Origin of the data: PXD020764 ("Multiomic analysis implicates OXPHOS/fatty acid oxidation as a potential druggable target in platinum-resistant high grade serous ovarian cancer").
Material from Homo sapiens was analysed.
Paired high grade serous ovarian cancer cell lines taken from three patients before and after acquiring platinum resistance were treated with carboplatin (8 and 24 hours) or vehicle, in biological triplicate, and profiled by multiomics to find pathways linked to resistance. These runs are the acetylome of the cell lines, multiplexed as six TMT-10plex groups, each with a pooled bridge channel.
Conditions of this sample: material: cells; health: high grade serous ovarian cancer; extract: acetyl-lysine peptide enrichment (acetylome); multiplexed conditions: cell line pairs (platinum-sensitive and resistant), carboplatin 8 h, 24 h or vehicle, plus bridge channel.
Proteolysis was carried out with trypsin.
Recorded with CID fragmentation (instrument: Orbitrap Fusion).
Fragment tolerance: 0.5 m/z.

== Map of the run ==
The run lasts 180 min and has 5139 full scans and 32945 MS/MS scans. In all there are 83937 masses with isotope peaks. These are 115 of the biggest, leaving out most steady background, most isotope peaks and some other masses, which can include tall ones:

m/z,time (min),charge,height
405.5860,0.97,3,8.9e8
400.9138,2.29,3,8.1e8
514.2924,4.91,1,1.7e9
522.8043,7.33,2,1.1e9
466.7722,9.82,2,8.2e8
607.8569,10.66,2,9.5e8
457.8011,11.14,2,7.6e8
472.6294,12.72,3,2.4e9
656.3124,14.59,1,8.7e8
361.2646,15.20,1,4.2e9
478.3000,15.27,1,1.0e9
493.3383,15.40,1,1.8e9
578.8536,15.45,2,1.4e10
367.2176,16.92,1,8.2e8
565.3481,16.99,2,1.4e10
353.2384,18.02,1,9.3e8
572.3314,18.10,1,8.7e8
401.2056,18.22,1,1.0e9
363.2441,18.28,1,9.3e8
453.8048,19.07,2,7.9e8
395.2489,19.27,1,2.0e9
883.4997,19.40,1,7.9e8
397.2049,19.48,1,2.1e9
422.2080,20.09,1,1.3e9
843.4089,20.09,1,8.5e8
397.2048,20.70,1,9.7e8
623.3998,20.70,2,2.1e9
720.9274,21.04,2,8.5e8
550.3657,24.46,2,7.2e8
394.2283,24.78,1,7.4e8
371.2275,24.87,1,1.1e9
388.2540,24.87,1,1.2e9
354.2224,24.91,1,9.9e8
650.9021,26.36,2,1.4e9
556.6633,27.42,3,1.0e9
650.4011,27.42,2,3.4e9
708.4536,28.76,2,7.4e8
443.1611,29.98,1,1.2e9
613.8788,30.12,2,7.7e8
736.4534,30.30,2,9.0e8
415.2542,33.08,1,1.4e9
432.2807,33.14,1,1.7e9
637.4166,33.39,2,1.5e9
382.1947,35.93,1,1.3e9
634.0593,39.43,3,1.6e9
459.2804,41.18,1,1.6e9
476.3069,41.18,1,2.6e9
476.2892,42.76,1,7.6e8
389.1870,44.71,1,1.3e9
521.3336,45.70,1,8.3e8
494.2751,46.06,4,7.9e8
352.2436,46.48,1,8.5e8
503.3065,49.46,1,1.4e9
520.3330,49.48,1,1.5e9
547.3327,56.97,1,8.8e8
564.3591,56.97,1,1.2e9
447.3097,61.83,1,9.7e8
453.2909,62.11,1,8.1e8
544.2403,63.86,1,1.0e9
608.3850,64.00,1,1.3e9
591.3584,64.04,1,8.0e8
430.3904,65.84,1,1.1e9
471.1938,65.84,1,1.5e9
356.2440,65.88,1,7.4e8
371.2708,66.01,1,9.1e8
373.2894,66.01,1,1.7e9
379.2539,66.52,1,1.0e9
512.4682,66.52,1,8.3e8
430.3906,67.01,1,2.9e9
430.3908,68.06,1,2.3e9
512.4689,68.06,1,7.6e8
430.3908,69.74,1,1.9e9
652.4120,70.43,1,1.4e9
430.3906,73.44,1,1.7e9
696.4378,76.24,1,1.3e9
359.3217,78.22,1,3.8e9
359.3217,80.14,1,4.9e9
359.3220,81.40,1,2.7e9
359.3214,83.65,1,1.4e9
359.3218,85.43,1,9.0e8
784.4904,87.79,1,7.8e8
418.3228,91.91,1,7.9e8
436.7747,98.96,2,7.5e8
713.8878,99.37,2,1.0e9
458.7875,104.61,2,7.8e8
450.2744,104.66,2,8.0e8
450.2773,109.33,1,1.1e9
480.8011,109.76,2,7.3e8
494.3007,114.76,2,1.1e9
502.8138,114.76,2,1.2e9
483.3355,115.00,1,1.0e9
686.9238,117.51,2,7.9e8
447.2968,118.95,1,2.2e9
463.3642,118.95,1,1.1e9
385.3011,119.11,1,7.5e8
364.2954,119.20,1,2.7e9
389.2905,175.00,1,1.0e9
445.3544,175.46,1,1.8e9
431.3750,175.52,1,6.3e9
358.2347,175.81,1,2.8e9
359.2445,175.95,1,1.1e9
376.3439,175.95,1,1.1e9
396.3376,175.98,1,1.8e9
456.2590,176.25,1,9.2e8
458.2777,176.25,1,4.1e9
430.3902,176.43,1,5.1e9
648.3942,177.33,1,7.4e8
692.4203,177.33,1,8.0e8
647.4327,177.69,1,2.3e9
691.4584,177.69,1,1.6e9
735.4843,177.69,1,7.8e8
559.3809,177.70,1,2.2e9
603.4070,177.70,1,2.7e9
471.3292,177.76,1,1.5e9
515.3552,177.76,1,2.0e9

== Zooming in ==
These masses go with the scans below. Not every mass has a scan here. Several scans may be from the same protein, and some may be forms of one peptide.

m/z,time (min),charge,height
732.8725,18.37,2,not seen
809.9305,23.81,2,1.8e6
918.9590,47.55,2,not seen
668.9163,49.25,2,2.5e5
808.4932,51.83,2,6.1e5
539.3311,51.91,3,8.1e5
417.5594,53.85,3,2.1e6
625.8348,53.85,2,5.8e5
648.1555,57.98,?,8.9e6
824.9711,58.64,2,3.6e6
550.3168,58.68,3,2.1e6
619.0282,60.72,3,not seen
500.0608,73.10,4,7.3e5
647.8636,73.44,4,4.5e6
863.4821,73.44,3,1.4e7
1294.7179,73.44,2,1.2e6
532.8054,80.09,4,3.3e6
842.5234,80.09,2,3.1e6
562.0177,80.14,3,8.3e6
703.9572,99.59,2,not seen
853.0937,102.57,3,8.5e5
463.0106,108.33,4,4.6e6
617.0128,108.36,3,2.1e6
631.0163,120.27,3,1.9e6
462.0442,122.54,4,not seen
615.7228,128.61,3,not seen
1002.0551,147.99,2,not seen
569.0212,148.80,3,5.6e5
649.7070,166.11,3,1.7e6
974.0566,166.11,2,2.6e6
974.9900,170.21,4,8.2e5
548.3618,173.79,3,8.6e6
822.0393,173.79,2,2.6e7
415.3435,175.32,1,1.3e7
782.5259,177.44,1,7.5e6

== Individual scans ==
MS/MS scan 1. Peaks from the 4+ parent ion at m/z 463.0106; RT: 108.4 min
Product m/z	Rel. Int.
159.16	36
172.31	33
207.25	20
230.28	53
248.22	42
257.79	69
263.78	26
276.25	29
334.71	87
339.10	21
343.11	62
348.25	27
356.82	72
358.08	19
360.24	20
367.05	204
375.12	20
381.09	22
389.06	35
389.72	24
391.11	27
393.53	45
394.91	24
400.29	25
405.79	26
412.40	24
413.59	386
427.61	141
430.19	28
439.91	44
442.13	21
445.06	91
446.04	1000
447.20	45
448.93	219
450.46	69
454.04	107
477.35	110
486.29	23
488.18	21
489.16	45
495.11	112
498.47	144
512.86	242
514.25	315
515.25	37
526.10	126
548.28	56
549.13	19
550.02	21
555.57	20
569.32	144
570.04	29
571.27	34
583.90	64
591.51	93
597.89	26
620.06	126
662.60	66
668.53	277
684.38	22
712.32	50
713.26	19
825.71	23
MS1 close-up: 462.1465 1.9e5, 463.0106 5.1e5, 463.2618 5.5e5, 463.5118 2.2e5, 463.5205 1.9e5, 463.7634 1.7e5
Call: (+229.16)-HFPGWVALWLHTR
Confidence: confident
Lower-ranked matches: none
Peak annotations: y11(3+) (446.04) | y6(2+) or y10(3+) (413.59) | b2 (514.25) | y11(2+) or b4 (668.53) | b7(2+) (512.86) | y7(2+) (448.93) | b1 (367.05) | y8(2+) (498.47) | b8(2+) (569.32) | b5(2+) (427.61) | y4 (526.10) | y10(2+) (620.06) | y12(3+) (495.11) | b6(2+) (477.35) | y9(2+) (591.51) | b4(2+) (334.71) | y5 (712.32) | b2 isotope (515.25) | immonium W (159.16) | y2 (276.25) | a2 (486.29) | y5 isotope (713.26)

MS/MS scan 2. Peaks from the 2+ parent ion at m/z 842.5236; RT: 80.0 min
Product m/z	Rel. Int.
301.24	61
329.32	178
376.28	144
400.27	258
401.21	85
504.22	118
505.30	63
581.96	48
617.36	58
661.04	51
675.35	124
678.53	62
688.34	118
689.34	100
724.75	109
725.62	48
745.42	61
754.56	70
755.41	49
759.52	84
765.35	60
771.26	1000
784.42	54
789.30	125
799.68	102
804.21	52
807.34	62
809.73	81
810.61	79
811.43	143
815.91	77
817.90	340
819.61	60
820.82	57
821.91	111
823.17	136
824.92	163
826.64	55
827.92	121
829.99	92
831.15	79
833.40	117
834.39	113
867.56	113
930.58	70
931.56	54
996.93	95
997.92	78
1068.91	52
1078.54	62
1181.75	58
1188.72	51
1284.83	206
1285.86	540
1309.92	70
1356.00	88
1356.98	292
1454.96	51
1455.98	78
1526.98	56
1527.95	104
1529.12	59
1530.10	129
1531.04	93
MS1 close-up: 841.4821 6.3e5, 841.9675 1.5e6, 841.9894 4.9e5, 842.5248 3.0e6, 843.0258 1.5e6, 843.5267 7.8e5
Call: (+229.16)-VAPSK(+42.01)LEALQK(+229.16)
Confidence: confident
Lower-ranked matches: none
Peak annotations: y5 (817.90) | b2 (400.27) | y9 (1284.83) | b1 (329.32) | y1 (376.28) | y4 (688.34) | y2 (504.22) | prec-H2O(2+) (833.40) | b6 (867.56) | y10 (1356.00) | b2 isotope (401.21) | y6 (930.58) | b5 (754.56) | y10(2+) (678.53) | a1 (301.24) | y3 (617.36)

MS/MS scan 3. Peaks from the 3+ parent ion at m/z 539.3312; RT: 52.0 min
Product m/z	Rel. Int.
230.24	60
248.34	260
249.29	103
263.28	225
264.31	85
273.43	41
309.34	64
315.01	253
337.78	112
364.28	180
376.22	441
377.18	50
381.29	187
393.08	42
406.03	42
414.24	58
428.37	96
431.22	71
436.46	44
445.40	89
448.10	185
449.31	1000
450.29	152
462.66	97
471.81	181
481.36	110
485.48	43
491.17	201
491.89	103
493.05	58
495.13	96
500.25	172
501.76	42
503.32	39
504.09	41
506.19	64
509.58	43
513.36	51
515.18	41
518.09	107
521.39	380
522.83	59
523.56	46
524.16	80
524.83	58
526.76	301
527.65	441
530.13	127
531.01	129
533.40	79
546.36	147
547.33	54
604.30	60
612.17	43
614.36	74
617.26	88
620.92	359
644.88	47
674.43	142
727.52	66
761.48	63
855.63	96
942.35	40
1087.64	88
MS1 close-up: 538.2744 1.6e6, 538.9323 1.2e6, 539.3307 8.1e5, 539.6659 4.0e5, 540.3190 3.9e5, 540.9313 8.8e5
Call: (+229.16)-SPSLLQSGAK(+42.01)K(+229.16)
Confidence: confident
Lower-ranked matches: none
Peak annotations: y1 (376.22) | b10(2+) (620.92) | b9-H2O(2+) (526.76) | b8-H2O(2+) (491.17) | y5(2+) (381.29) | b7(2+) (471.81) | b5(2+) (364.28) | b8(2+) (500.25) | y2 (546.36) | y4 (674.43) | y4(2+) (337.78) | b7-H2O(2+) (462.66) | b6 (855.63) | b6(2+) (428.37) | y6(2+) (445.40) | y3 (617.26) | b4 (614.36) | b5 (727.52) | y3(2+) (309.34) | y5 (761.48) | b2 (414.24) | y2 isotope (547.33) | y1 isotope (377.18) | y7(2+) (501.76) | b7 (942.35)

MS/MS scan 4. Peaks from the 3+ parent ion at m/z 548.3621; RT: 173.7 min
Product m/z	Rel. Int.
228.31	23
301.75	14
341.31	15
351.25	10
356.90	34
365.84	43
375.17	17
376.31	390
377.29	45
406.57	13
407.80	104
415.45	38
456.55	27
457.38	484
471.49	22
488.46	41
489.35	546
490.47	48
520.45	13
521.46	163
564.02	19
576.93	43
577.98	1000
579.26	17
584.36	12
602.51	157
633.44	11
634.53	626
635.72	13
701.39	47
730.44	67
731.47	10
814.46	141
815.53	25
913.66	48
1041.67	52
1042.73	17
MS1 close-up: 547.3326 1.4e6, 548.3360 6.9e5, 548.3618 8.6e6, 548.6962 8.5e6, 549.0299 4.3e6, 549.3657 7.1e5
Call: (+229.16)-LNMILVQILK(+229.16)
Confidence: confident
Lower-ranked matches: none
Peak annotations: b8(2+) (577.98) | b9(2+) (634.53) | y2 (489.35) | b2 or b6(2+) (457.38) | y1 (376.31) | b7(2+) (521.46) | y3 (602.51) | b5 (814.46) | b5(2+) (407.80) | y4 (730.44) | b7 (1041.67) | b6 (913.66) | y2 isotope (490.47) | b4 (701.39) | y1 isotope (377.29) | y4(2+) (365.84) | y5(2+) (415.45) | b5 isotope (815.53) | y2-H2O (471.49) | b7 isotope (1042.73) | y4 isotope (731.47)

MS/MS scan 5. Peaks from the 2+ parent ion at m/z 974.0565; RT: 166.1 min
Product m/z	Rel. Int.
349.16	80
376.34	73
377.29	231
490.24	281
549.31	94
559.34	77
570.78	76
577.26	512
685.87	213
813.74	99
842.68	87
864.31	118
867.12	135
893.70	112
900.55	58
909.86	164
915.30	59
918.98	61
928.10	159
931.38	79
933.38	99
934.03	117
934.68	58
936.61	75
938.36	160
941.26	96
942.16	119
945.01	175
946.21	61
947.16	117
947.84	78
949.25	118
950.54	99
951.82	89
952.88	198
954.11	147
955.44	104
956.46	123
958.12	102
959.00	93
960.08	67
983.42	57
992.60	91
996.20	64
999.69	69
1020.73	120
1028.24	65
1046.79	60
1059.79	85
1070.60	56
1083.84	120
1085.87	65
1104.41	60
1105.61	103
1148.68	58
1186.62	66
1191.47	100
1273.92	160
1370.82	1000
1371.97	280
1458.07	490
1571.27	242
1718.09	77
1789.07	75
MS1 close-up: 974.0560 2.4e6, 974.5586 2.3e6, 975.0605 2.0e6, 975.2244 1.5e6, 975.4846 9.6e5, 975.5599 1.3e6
Call: (+229.16)-FLSPPALQGYVAWLR
Confidence: confident
Lower-ranked matches: none
Peak annotations: y12 (1370.82) | b3 (577.26) | y13 (1458.07) | b2 (490.24) | y12 isotope (1371.97) | b1 (377.29) | y12(2+) (685.87) | y11 (1273.92) | b8 (1083.84) | y7 (864.31) | b7 (955.44) | y9 (1105.61) | a3 (549.31) | y8 (992.60) | b6 (842.68) | a1 (349.16) | b3-H2O (559.34)

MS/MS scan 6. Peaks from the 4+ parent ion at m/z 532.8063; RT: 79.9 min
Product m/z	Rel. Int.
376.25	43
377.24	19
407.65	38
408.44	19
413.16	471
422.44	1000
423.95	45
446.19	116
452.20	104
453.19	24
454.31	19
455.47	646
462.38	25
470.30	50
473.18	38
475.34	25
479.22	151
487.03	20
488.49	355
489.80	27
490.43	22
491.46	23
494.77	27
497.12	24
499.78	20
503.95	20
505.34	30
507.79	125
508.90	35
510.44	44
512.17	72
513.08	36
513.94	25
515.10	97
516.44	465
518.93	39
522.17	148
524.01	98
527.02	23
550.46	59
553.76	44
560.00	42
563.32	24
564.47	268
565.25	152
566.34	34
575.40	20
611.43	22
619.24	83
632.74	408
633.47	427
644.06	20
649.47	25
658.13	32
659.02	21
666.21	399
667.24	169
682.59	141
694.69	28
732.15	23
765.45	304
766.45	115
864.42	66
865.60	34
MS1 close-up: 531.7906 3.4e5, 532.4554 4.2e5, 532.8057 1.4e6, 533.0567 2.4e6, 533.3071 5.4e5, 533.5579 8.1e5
Call: (+229.16)-RQLLNC(+57.02)LHVVTLYNR
Confidence: confident
Lower-ranked matches: none
Peak annotations: b8(3+) (422.44) | b9(3+) (455.47) | b8(2+) (632.74) | y5 (666.21) | b10(3+) (488.49) | y6 (765.45) | b7(2+) (564.47) | y5 isotope (667.24) | y4 (565.25) | b11(3+) (522.17) | b9(2+) (682.59) | b6(2+) (507.79) | y6 isotope (766.45) | y3 (452.20) | y7 (864.42) | y7 isotope (865.60) | y4 isotope (566.34) | y3 isotope (453.19)

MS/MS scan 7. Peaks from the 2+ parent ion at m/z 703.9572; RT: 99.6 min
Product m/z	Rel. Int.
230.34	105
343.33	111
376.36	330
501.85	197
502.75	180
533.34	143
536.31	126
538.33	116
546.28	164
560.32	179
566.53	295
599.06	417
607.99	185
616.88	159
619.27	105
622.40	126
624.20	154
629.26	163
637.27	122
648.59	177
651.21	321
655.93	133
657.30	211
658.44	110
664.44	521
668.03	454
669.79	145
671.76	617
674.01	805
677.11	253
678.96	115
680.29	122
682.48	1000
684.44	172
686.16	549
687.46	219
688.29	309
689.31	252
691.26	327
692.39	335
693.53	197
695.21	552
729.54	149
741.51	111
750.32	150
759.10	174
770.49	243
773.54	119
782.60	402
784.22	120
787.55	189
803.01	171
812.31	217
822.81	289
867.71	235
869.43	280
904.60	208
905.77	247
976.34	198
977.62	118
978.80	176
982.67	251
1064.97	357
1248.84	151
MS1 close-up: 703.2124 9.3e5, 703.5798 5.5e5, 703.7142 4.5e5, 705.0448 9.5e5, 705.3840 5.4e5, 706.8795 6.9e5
Call: (+229.16)-ISNLIVLHLR
Confidence: probable
Lower-ranked matches: none
Peak annotations: prec-H2O(2+) (695.21) | y9 (1064.97) | b6 (869.43) | b7 (982.67) | b5 (770.49) | b4 (657.30) | y6 (750.32) | y5 (637.27) | y8 (977.62) | y4 (538.33) | b1 (343.33) | b4 isotope (658.44)

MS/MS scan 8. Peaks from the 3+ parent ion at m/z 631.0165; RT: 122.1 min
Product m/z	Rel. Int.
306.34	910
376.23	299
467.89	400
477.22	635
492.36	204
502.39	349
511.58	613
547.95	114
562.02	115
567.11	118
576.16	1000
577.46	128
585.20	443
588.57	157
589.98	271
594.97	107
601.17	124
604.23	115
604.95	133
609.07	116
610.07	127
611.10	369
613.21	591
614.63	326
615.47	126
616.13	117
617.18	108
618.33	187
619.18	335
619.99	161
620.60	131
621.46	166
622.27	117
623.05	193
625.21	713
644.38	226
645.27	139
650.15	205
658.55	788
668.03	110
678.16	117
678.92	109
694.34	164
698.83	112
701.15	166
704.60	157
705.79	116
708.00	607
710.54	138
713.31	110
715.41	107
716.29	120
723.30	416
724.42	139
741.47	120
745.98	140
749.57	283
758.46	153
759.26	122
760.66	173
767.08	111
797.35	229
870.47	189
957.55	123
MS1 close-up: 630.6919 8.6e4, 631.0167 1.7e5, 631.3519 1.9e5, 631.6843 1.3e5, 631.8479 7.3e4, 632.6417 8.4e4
Call: (+229.16)-FC(+57.02)LFHSFFVTK(+229.16)
Confidence: confident
Lower-ranked matches: none
Peak annotations: y3 (576.16) | b8(2+) (658.55) | prec-H2O(3+) (625.21) | y2 (477.22) | b6(2+) (511.58) | b9(2+) (708.00) | b7(2+) (585.20) | y4 (723.30) | b5(2+) (467.89) | b6-H2O(2+) (502.39) | y1 (376.23) | b4 (797.35) | y5 (870.47) | y8(2+) (621.46) | y4 isotope (724.42) | y6 (957.55) | y7(2+) (547.95)

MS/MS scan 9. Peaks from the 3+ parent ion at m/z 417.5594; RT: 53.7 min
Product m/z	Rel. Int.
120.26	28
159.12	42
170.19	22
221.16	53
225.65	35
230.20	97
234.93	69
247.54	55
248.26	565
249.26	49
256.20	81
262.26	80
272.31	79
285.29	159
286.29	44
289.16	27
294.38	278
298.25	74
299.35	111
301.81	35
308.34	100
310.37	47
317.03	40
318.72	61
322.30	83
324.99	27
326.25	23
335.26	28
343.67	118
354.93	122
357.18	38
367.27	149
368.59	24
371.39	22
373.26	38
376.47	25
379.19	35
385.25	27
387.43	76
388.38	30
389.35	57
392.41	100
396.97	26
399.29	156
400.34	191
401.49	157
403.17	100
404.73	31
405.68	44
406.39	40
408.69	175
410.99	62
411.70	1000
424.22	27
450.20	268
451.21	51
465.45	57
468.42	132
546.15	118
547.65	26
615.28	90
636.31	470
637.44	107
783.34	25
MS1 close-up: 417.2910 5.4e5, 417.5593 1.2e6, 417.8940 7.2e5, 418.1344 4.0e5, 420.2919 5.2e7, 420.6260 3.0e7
Call: (+229.16)-HTFWQFR
Confidence: probable
Lower-ranked matches: none
Peak annotations: prec-H2O(3+) (411.70) | y4 (636.31) | y3 (450.20) | b1 (367.27) | b2 (468.42) | y4 isotope (637.44) | y5(2+) or b4-H2O(2+) (392.41) | b3(2+) (308.34) | b3 (615.28) | y2 (322.30) | y4(2+) (318.72) | b5(2+) (465.45) | y3 isotope (451.21) | immonium W (159.12)

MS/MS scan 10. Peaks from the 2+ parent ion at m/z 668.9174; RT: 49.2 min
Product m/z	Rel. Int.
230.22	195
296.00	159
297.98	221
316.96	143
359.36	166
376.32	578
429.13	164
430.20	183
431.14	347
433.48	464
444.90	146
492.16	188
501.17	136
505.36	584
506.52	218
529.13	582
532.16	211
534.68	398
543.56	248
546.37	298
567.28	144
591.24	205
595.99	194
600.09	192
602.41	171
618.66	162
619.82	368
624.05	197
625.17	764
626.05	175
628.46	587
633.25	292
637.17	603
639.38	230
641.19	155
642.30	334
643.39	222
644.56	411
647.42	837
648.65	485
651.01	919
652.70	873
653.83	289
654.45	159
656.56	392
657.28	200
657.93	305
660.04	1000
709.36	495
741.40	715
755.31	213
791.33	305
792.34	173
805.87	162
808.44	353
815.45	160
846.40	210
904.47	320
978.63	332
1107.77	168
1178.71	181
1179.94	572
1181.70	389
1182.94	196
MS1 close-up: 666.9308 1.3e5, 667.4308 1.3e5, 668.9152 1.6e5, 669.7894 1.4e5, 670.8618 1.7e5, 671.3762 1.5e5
Call: (+229.16)-EK(+42.01)VYIGK(+229.16)
Confidence: confident
Lower-ranked matches: none
Peak annotations: prec-H2O(2+) (660.04) | b3 (628.46) | b2 (529.13) | y1 (376.32) | y4 (709.36) | y2 (433.48) | y5 (808.44) | y6 (978.63) | b5 (904.47) | b4 (791.33) | y3 (546.37) | b4 isotope (792.34) | b1 or y1-NH3 (359.36) | a2 (501.17)

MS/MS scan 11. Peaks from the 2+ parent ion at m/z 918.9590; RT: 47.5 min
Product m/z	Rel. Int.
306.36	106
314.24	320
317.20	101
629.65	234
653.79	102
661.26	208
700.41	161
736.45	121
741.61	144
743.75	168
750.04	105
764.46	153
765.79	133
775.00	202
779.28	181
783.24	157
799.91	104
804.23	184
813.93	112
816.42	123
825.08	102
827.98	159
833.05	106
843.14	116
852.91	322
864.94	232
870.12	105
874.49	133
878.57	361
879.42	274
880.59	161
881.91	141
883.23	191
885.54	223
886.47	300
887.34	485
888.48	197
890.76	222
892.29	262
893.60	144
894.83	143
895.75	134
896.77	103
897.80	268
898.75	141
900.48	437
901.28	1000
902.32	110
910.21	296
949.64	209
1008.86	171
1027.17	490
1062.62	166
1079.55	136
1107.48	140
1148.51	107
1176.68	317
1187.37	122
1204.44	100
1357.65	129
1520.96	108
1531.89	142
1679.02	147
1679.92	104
Call: (+229.16)-SYK(+42.01)NNALNPEEMR
Confidence: confident
Lower-ranked matches: none
Peak annotations: b5 (878.57) | b8 (1176.68) | prec-H2O(2+) (910.21) | b6 (949.64) | y5 (661.26) | b7 (1062.62) | b4 (764.46) | b11 (1531.89) | y11 (1357.65) | y10 (1187.37) | a4 (736.45) | y12 (1520.96) | y2 (306.36) | b1 (317.20)

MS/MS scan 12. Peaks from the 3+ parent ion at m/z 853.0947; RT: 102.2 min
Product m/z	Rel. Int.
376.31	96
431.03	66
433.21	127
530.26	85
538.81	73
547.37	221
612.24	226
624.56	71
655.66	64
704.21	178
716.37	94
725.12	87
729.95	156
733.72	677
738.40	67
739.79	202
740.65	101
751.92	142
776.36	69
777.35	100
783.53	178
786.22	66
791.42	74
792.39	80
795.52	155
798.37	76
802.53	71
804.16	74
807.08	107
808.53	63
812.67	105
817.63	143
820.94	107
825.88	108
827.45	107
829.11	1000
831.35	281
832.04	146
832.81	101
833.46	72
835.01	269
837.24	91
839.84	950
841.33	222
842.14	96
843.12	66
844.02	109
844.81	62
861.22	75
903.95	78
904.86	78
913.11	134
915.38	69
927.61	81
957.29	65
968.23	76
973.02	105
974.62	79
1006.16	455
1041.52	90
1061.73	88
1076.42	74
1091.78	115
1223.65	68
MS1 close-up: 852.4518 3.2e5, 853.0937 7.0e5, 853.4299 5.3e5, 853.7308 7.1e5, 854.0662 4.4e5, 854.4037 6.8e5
Call: (+229.16)-NSC(+57.02)ISGNNFSWSLQWNGK(+229.16)
Confidence: confident
Lower-ranked matches: none
Peak annotations: b13-H2O(2+) (839.84) | y4 (733.72) | b15(2+) (1006.16) | b6-NH3 (831.35) | b9(2+) (612.24) | y3 (547.37) | b11-H2O(2+) (739.79) | b4 (704.21) | b12-H2O(2+) (783.53) | b14(2+) (913.11) | y2 (433.21) | b17(2+) (1091.78) | y1 (376.31) | y4-NH3 (716.37) | y7 (1061.73) | y3-NH3 (530.26) | y14(2+) (927.61) | b12(2+) (792.39) | y6 (974.62) | b14-H2O(2+) (903.95) | y11(2+) (798.37) | b5 (791.42) | b8 (1076.42) | y8(2+) (624.56) | b9 (1223.65)

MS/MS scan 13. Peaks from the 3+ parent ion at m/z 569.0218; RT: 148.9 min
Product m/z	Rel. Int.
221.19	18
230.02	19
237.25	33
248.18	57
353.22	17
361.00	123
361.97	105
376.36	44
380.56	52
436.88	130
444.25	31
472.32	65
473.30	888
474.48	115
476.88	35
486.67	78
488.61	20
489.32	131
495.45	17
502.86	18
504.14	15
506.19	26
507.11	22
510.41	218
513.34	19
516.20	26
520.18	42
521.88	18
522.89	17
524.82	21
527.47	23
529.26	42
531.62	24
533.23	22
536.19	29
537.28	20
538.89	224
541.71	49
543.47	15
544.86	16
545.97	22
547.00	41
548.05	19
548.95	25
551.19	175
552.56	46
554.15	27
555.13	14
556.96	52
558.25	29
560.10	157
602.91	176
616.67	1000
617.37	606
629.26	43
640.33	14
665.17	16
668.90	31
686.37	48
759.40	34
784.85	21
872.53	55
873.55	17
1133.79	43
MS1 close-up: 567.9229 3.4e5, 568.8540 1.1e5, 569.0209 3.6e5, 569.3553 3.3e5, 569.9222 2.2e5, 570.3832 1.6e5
Call: (+229.16)-GVLLM(+15.99)LFGGVPK(+229.16)
Confidence: confident
Lower-ranked matches: none
Peak annotations: b10(2+) (616.67) | y2 (473.30) | b8(2+) (538.89) | b7(2+) (510.41) | b6(2+) (436.88) | y2 isotope (474.48) | b6 (872.53) | y5 (686.37) | y1 (376.36) | y4 (629.26) | b9 (1133.79) | b5 (759.40) | y2(2+) (237.25) | b6 isotope (873.55)

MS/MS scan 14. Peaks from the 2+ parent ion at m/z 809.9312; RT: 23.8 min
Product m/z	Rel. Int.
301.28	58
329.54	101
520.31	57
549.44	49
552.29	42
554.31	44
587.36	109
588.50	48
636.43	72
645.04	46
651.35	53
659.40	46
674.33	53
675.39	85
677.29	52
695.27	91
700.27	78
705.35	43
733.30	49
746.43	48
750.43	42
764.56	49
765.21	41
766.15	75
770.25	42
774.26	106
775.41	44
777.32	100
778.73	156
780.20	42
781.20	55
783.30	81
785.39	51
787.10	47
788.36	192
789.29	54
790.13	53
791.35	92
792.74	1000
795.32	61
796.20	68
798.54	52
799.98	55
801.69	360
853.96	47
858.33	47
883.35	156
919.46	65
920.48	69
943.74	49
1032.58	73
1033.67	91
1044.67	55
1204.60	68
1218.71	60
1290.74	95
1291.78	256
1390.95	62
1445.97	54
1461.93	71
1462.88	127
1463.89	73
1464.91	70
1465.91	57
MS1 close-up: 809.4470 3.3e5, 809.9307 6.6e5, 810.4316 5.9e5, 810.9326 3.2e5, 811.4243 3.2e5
Call: (+229.16)-VSC(+57.02)TNQLGQGK(+42.01)R
Confidence: probable
Lower-ranked matches: none
Peak annotations: y5 (587.36) | b5-NH3 (774.26) | b1 (329.54) | y11 (1290.74) | b5 (791.35) | b7 (1032.58) | b6 (919.46) | a1 (301.28) | b4 (677.29) | y5 isotope (588.50) | b4-H2O (659.40) | b5-NH3 isotope (775.41)

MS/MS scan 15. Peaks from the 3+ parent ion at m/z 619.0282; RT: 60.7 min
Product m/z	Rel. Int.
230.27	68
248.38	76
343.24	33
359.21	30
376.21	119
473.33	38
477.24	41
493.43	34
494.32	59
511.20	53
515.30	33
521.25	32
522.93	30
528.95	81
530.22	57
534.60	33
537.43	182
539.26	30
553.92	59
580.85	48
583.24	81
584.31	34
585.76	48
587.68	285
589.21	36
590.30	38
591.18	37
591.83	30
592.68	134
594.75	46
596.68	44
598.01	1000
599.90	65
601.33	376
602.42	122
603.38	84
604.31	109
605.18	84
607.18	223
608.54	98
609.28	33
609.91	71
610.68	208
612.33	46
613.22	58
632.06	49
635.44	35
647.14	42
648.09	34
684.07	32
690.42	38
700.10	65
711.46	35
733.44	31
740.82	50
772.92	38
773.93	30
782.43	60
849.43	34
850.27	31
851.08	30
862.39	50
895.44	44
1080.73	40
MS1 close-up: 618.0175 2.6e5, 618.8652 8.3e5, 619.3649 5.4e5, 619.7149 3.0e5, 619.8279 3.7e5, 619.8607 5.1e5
Call: not identified

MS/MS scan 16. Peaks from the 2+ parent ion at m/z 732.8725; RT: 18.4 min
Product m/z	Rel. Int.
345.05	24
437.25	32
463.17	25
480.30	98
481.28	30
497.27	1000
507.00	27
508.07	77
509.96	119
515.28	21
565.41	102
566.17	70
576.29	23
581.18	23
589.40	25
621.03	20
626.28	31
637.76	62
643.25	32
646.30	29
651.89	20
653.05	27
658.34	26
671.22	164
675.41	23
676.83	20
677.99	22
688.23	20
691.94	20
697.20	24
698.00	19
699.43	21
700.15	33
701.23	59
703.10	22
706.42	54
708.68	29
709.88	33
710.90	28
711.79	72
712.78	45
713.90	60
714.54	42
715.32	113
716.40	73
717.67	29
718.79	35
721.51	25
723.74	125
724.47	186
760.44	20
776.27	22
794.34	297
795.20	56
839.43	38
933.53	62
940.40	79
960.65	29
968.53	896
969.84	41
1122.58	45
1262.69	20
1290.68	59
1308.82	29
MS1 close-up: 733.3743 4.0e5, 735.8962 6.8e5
Call: (+42.01)-MNGK(+42.01)RPAEPGPAR
Confidence: confident
Lower-ranked matches: none
Peak annotations: y5 (497.27) | b8 (968.53) | y8 (794.34) | b5 (671.22) | prec-H2O(2+) (723.74) | y5-NH3 (480.30) | y9-NH3 (933.53) | b12 (1290.68) | y8 isotope (795.20) | b10 (1122.58) | b7 (839.43) | a5 (643.25) | y6 (626.28) | y5-NH3 isotope (481.28) | y11(2+) (589.40) | b3 (345.05) | b4 (515.28) | a12 (1262.69)

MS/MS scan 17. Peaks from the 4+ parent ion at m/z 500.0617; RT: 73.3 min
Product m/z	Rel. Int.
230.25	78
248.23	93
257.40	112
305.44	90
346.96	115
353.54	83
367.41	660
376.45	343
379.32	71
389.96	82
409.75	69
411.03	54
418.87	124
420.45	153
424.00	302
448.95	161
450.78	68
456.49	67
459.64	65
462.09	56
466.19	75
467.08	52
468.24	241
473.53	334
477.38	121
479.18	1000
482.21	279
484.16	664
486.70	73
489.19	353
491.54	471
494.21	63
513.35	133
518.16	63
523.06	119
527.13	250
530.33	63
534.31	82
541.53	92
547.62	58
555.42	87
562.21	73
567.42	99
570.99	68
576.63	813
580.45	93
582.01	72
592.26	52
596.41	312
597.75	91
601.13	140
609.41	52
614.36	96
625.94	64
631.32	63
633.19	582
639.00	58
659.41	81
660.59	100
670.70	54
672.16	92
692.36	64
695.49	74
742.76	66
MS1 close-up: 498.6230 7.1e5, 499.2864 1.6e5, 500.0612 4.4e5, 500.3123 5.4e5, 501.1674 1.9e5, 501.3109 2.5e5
Call: (+229.16)-GPVLHIVVVGFHHK(+229.16)
Confidence: confident
Lower-ranked matches: none
Peak annotations: y8(2+) (576.63) | b5(2+) (367.41) | y9(2+) (633.19) | y1 (376.45) | b7(2+) (473.53) | b4 (596.41) | b6(2+) (424.00) | y7(2+) (527.13) | b10(2+) (601.13) | y2 (513.35) | y6(2+) (477.38) | b8(2+) (523.06) | y2(2+) (257.40) | b13(3+) (541.53)

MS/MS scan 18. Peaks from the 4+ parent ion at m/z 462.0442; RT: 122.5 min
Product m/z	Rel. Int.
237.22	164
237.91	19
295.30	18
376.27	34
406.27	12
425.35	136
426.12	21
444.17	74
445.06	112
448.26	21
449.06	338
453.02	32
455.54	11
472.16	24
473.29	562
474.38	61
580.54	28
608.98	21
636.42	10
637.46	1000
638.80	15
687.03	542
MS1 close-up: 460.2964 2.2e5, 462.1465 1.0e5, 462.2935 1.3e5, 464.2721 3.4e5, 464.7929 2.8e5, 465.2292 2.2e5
Against scan 13, the neutral mass is about 140.10 Da heavier. The peaks in common include scan 13's y1, y2 and y2(2+). Shifted by that mass, divided by the ion's charge: scan 13's b7(2+) to 580.54 (b8(2+) here), b8(2+) to 608.98 (b9(2+) here), b10(2+) to 687.03 (b11(2+) here).
Call: (+229.16)-RGVLLMLFGGVPK(+229.16)
Confidence: probable
Lower-ranked matches: none
Peak annotations: b10(2+) (637.46) | y2 (473.29) | b11(2+) (687.03) | y2(2+) (237.22) | b2-H2O (425.35) | y2 isotope (474.38) | y1 (376.27) | b8(2+) (580.54) | b9(2+) (608.98)

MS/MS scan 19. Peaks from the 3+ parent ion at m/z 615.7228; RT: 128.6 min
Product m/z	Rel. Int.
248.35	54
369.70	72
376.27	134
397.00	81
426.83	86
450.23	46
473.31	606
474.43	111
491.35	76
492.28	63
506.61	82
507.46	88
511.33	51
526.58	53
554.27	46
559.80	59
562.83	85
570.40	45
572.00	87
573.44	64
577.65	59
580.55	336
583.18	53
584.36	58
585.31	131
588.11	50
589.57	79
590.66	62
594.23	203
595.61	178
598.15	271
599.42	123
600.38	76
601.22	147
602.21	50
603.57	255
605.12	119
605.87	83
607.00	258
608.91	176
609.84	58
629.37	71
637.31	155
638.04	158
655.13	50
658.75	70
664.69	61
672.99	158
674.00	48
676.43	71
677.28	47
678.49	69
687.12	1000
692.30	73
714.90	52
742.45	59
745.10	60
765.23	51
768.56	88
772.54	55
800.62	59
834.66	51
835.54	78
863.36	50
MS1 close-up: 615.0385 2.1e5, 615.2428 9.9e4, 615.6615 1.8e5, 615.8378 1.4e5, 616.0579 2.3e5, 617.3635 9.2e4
The same neutral mass as scan 18, at another charge, but 6 min later. Shared peaks include that scan's b8(2+), b9(2+), b11(2+), y1 and y2.
Call: (+229.16)-RGVLLMLFGGVPK(+229.16)
Confidence: probable
Lower-ranked matches: (+229.16)-K(+229.16)SERGSLGVPK(+229.16), unlikely
Peak annotations under the best match: b11(2+) (687.12) | y2 (473.31) | b8(2+) (580.55) | b9(2+) (608.91) | b10(2+) or b4-H2O (637.31) | y1 (376.27) | y2 isotope (474.43) | b5 (768.56) | y4 (629.37)

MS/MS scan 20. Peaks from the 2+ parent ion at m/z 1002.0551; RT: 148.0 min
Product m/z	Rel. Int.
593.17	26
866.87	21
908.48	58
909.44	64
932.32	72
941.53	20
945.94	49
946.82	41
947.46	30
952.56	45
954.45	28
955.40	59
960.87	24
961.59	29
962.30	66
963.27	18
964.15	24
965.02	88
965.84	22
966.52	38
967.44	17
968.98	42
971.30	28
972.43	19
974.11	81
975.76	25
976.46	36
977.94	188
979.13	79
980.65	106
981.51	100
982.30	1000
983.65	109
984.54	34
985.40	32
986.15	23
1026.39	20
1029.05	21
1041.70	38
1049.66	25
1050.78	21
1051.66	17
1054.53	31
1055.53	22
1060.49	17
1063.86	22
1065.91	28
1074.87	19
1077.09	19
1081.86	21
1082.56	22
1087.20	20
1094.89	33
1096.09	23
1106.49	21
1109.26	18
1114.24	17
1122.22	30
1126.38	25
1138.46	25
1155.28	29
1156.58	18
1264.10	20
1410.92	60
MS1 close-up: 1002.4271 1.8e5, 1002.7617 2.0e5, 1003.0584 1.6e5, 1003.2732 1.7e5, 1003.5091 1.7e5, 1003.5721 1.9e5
Call: (+229.16)-FSEPVYAAFWLSK(+229.16)
Confidence: probable
Lower-ranked matches: none
Peak annotations: y6 (980.65) | y10 (1410.92) | b6 (952.56)

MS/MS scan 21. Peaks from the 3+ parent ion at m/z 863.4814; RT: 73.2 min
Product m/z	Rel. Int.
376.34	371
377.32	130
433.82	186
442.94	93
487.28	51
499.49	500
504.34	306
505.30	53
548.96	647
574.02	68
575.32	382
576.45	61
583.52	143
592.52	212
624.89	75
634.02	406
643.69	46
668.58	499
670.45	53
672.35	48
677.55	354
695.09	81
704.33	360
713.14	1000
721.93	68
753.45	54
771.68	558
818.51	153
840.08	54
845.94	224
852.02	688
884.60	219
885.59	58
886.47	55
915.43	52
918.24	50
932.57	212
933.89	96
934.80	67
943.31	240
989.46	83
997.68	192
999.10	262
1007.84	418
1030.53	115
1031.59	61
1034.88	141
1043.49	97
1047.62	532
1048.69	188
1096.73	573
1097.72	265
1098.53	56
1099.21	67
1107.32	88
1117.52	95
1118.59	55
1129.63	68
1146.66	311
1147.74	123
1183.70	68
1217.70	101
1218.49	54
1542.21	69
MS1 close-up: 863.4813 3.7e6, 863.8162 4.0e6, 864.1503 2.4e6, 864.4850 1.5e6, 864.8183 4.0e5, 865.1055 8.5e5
Call: (+229.16)-AAQK(+42.01)TLLVSTSAVDNNEAQK(+229.16)
Confidence: confident
Lower-ranked matches: none
Peak annotations: b12-H2O(2+) (713.14) | b8(2+) (548.96) | b8 (1096.73) | b13(2+) (771.68) | y7 (1047.62) | b7(2+) (499.49) | b17(2+) (1007.84) | b10-H2O(2+) (634.02) | y3 (575.32) | y1 (376.34) | y4 (704.33) | b11-H2O(2+) (677.55) | y8 (1146.66) | y2 (504.34) | b8 isotope (1097.72) | b16(2+) (943.31) | b6 (884.60) | b9(2+) (592.52) | y6 (932.57) | b7 (997.68) | y7 isotope (1048.69) | y5 (818.51) | b9-H2O(2+) (583.52) | y1 isotope (377.32) | y8 isotope (1147.74) | y7-NH3 (1030.53) | y9 (1217.70) | b18(2+) (1043.49) | b6(2+) (442.94) | b19(2+) (1107.32) | y8-NH3 (1129.63) | y8(2+) (574.02) | b9 (1183.70) | b12(2+) (721.93) | y3 isotope (576.45) | y7-NH3 isotope (1031.59) | b6 isotope (885.59) | b5-H2O (753.45) | b4 (670.45) | y2 isotope (505.30) | y6-NH3 (915.43) | y2-NH3 (487.28)

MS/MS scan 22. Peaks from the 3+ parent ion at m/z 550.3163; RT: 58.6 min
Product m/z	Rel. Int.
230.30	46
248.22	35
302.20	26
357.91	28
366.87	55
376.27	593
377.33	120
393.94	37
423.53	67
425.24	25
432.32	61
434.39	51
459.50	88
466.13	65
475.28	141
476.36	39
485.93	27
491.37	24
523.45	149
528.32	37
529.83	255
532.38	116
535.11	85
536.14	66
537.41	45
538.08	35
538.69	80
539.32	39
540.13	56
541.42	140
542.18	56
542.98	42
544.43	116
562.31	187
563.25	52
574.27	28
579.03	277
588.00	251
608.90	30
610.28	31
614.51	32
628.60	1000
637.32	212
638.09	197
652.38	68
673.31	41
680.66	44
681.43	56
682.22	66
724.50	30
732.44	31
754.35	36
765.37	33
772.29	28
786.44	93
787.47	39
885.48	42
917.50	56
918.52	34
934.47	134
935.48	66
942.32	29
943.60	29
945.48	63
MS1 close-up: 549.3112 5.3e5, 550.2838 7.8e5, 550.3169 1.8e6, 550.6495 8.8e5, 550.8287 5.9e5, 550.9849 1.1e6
Call: (+229.16)-DQEALMK(+42.01)SVK(+229.16)
Confidence: confident
Lower-ranked matches: none
Peak annotations: b9-H2O(2+) (628.60) | y1 (376.27) | b8-H2O(2+) (579.03) | b8(2+) (588.00) | b9(2+) (637.32) | y3 (562.31) | y2 (475.28) | y1 isotope (377.33) | b5 (786.44) | b6(2+) (459.50) | y5(2+) (432.32) | b6 (917.50) | y3 isotope (563.25) | b4 (673.31) | b5 isotope (787.47) | y2 isotope (476.36) | b6 isotope (918.52) | y4 (732.44) | a3 (574.27)

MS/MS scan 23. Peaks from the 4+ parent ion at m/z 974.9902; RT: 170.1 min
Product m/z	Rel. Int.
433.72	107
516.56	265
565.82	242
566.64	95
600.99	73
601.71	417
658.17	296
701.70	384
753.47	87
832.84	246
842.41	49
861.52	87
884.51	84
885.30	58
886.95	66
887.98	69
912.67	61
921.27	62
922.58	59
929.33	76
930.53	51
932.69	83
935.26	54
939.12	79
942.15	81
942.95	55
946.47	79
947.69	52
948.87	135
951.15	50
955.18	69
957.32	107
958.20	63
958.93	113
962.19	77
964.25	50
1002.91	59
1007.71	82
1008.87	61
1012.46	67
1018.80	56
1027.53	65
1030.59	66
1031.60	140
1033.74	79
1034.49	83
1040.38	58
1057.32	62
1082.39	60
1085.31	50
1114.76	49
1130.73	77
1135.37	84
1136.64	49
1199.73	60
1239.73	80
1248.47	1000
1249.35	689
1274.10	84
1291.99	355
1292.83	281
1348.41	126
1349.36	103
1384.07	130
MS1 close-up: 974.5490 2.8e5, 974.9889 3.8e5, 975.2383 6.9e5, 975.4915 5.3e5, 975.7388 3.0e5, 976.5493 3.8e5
Call: (+229.16)-DDPITLFVALSPQGTAQGELFLDDGHTFNYQTR isolated at M+1
Confidence: possible
Lower-ranked matches: (+229.16)-DDPITLFVALSPQGTAQGELFLDDGHTFNYQ(+0.98)TR, unlikely; (+229.16)-DDPITLFVALSPQGTAQGELFLDDGHTFN(+0.98)YQTR, unlikely
Peak annotations under the best match: y22(2+) (1248.47) | b9(2+) (601.71) | b11(2+) (701.70) | y23(2+) (1291.99) | b10(2+) (658.17) | b7(2+) (516.56) | b8(2+) (565.82) | b7 (1031.60) | y25(2+) (1384.07) | y24(2+) (1348.41) | y16(2+) (957.32) | b5-H2O (753.47) | y23(3+) (861.52) | b6 (884.51) | y20(2+) (1135.37) | b8 (1130.73) | y7 (929.33) | y21(2+) (1199.73) | y7 isotope (930.53)

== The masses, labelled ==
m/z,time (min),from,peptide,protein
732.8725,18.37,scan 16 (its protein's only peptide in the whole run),(+42.01)-MNGK(+42.01)RPAEPGPAR,OGFOD1 (rests on one peptide)
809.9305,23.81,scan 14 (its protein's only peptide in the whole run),(+229.16)-VSC(+57.02)TNQLGQGK(+42.01)R,PMS2 (rests on one peptide)
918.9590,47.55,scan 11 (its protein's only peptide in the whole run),(+229.16)-SYK(+42.01)NNALNPEEMR,KPNA6 (rests on one peptide)
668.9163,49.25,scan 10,(+229.16)-EK(+42.01)VYIGK(+229.16),XPO1
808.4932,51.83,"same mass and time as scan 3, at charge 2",(+229.16)-SPSLLQSGAK(+42.01)K(+229.16),MYBBP1A
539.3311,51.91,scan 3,(+229.16)-SPSLLQSGAK(+42.01)K(+229.16),MYBBP1A
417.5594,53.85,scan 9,(+229.16)-HTFWQFR,XXYLT1
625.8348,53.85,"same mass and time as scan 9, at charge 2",(+229.16)-HTFWQFR,XXYLT1
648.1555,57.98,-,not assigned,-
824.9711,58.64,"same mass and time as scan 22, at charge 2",(+229.16)-DQEALMK(+42.01)SVK(+229.16),MYBBP1A
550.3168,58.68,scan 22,(+229.16)-DQEALMK(+42.01)SVK(+229.16),MYBBP1A
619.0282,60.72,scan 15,not assigned,-
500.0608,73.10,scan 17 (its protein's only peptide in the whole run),(+229.16)-GPVLHIVVVGFHHK(+229.16),AVL9 (rests on one peptide)
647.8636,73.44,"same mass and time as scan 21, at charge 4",(+229.16)-AAQK(+42.01)TLLVSTSAVDNNEAQK(+229.16),RBM26
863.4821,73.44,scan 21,(+229.16)-AAQK(+42.01)TLLVSTSAVDNNEAQK(+229.16),RBM26
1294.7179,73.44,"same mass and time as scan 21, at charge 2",(+229.16)-AAQK(+42.01)TLLVSTSAVDNNEAQK(+229.16),RBM26
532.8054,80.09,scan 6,(+229.16)-RQLLNC(+57.02)LHVVTLYNR,PYGB
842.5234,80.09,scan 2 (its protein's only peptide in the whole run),(+229.16)-VAPSK(+42.01)LEALQK(+229.16),NELFB (rests on one peptide)
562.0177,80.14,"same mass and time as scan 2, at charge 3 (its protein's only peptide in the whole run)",(+229.16)-VAPSK(+42.01)LEALQK(+229.16),NELFB (rests on one peptide)
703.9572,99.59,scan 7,(+229.16)-ISNLIVLHLR,MCM6
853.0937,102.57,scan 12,(+229.16)-NSC(+57.02)ISGNNFSWSLQWNGK(+229.16),TRIM16
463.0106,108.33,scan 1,(+229.16)-HFPGWVALWLHTR,REPIN1
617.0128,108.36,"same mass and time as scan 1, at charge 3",(+229.16)-HFPGWVALWLHTR,REPIN1
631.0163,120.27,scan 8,(+229.16)-FC(+57.02)LFHSFFVTK(+229.16),MYBBP1A
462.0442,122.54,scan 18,(+229.16)-RGVLLMLFGGVPK(+229.16),MCM6
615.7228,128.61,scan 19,(+229.16)-RGVLLMLFGGVPK(+229.16),MCM6
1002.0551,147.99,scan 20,(+229.16)-FSEPVYAAFWLSK(+229.16),TRIM16 (or a close relative)
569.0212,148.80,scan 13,(+229.16)-GVLLM(+15.99)LFGGVPK(+229.16),MCM6
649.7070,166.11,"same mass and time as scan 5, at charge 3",(+229.16)-FLSPPALQGYVAWLR,MYBBP1A
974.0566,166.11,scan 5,(+229.16)-FLSPPALQGYVAWLR,MYBBP1A
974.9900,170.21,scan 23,(+229.16)-DDPITLFVALSPQGTAQGELFLDDGHTFNYQTR isolated at M+1 (modification uncertain),GANAB
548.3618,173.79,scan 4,(+229.16)-LNMILVQILK(+229.16),XPO1
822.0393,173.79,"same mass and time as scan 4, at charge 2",(+229.16)-LNMILVQILK(+229.16),XPO1
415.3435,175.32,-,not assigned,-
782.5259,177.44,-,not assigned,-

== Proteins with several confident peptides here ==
- Scans 3, 5, 8 and 22: 4 peptides of Myb-binding protein 1A (MYBBP1A, Q9BQG0). These scans cover residues 152-161, 397-411, 478-488 and 1308-1318 of its 1328 residues.
- Scans 4 and 10: 2 peptides of Exportin-1 (XPO1, O14980). These scans cover residues 123-139 of its 1071 residues.
- Scans 7, 13, 18 and 19: 3 peptides of DNA replication licensing factor MCM6 (MCM6, Q14566). These scans cover residues 366-378 and 723-732 of its 821 residues.
- Scans 12 and 20: 2 peptides of Tripartite motif-containing protein 16 (TRIM16, O95361). These scans cover residues 457-474 and 526-538 of its 564 residues. 1 of the peptides could also come from a close relative.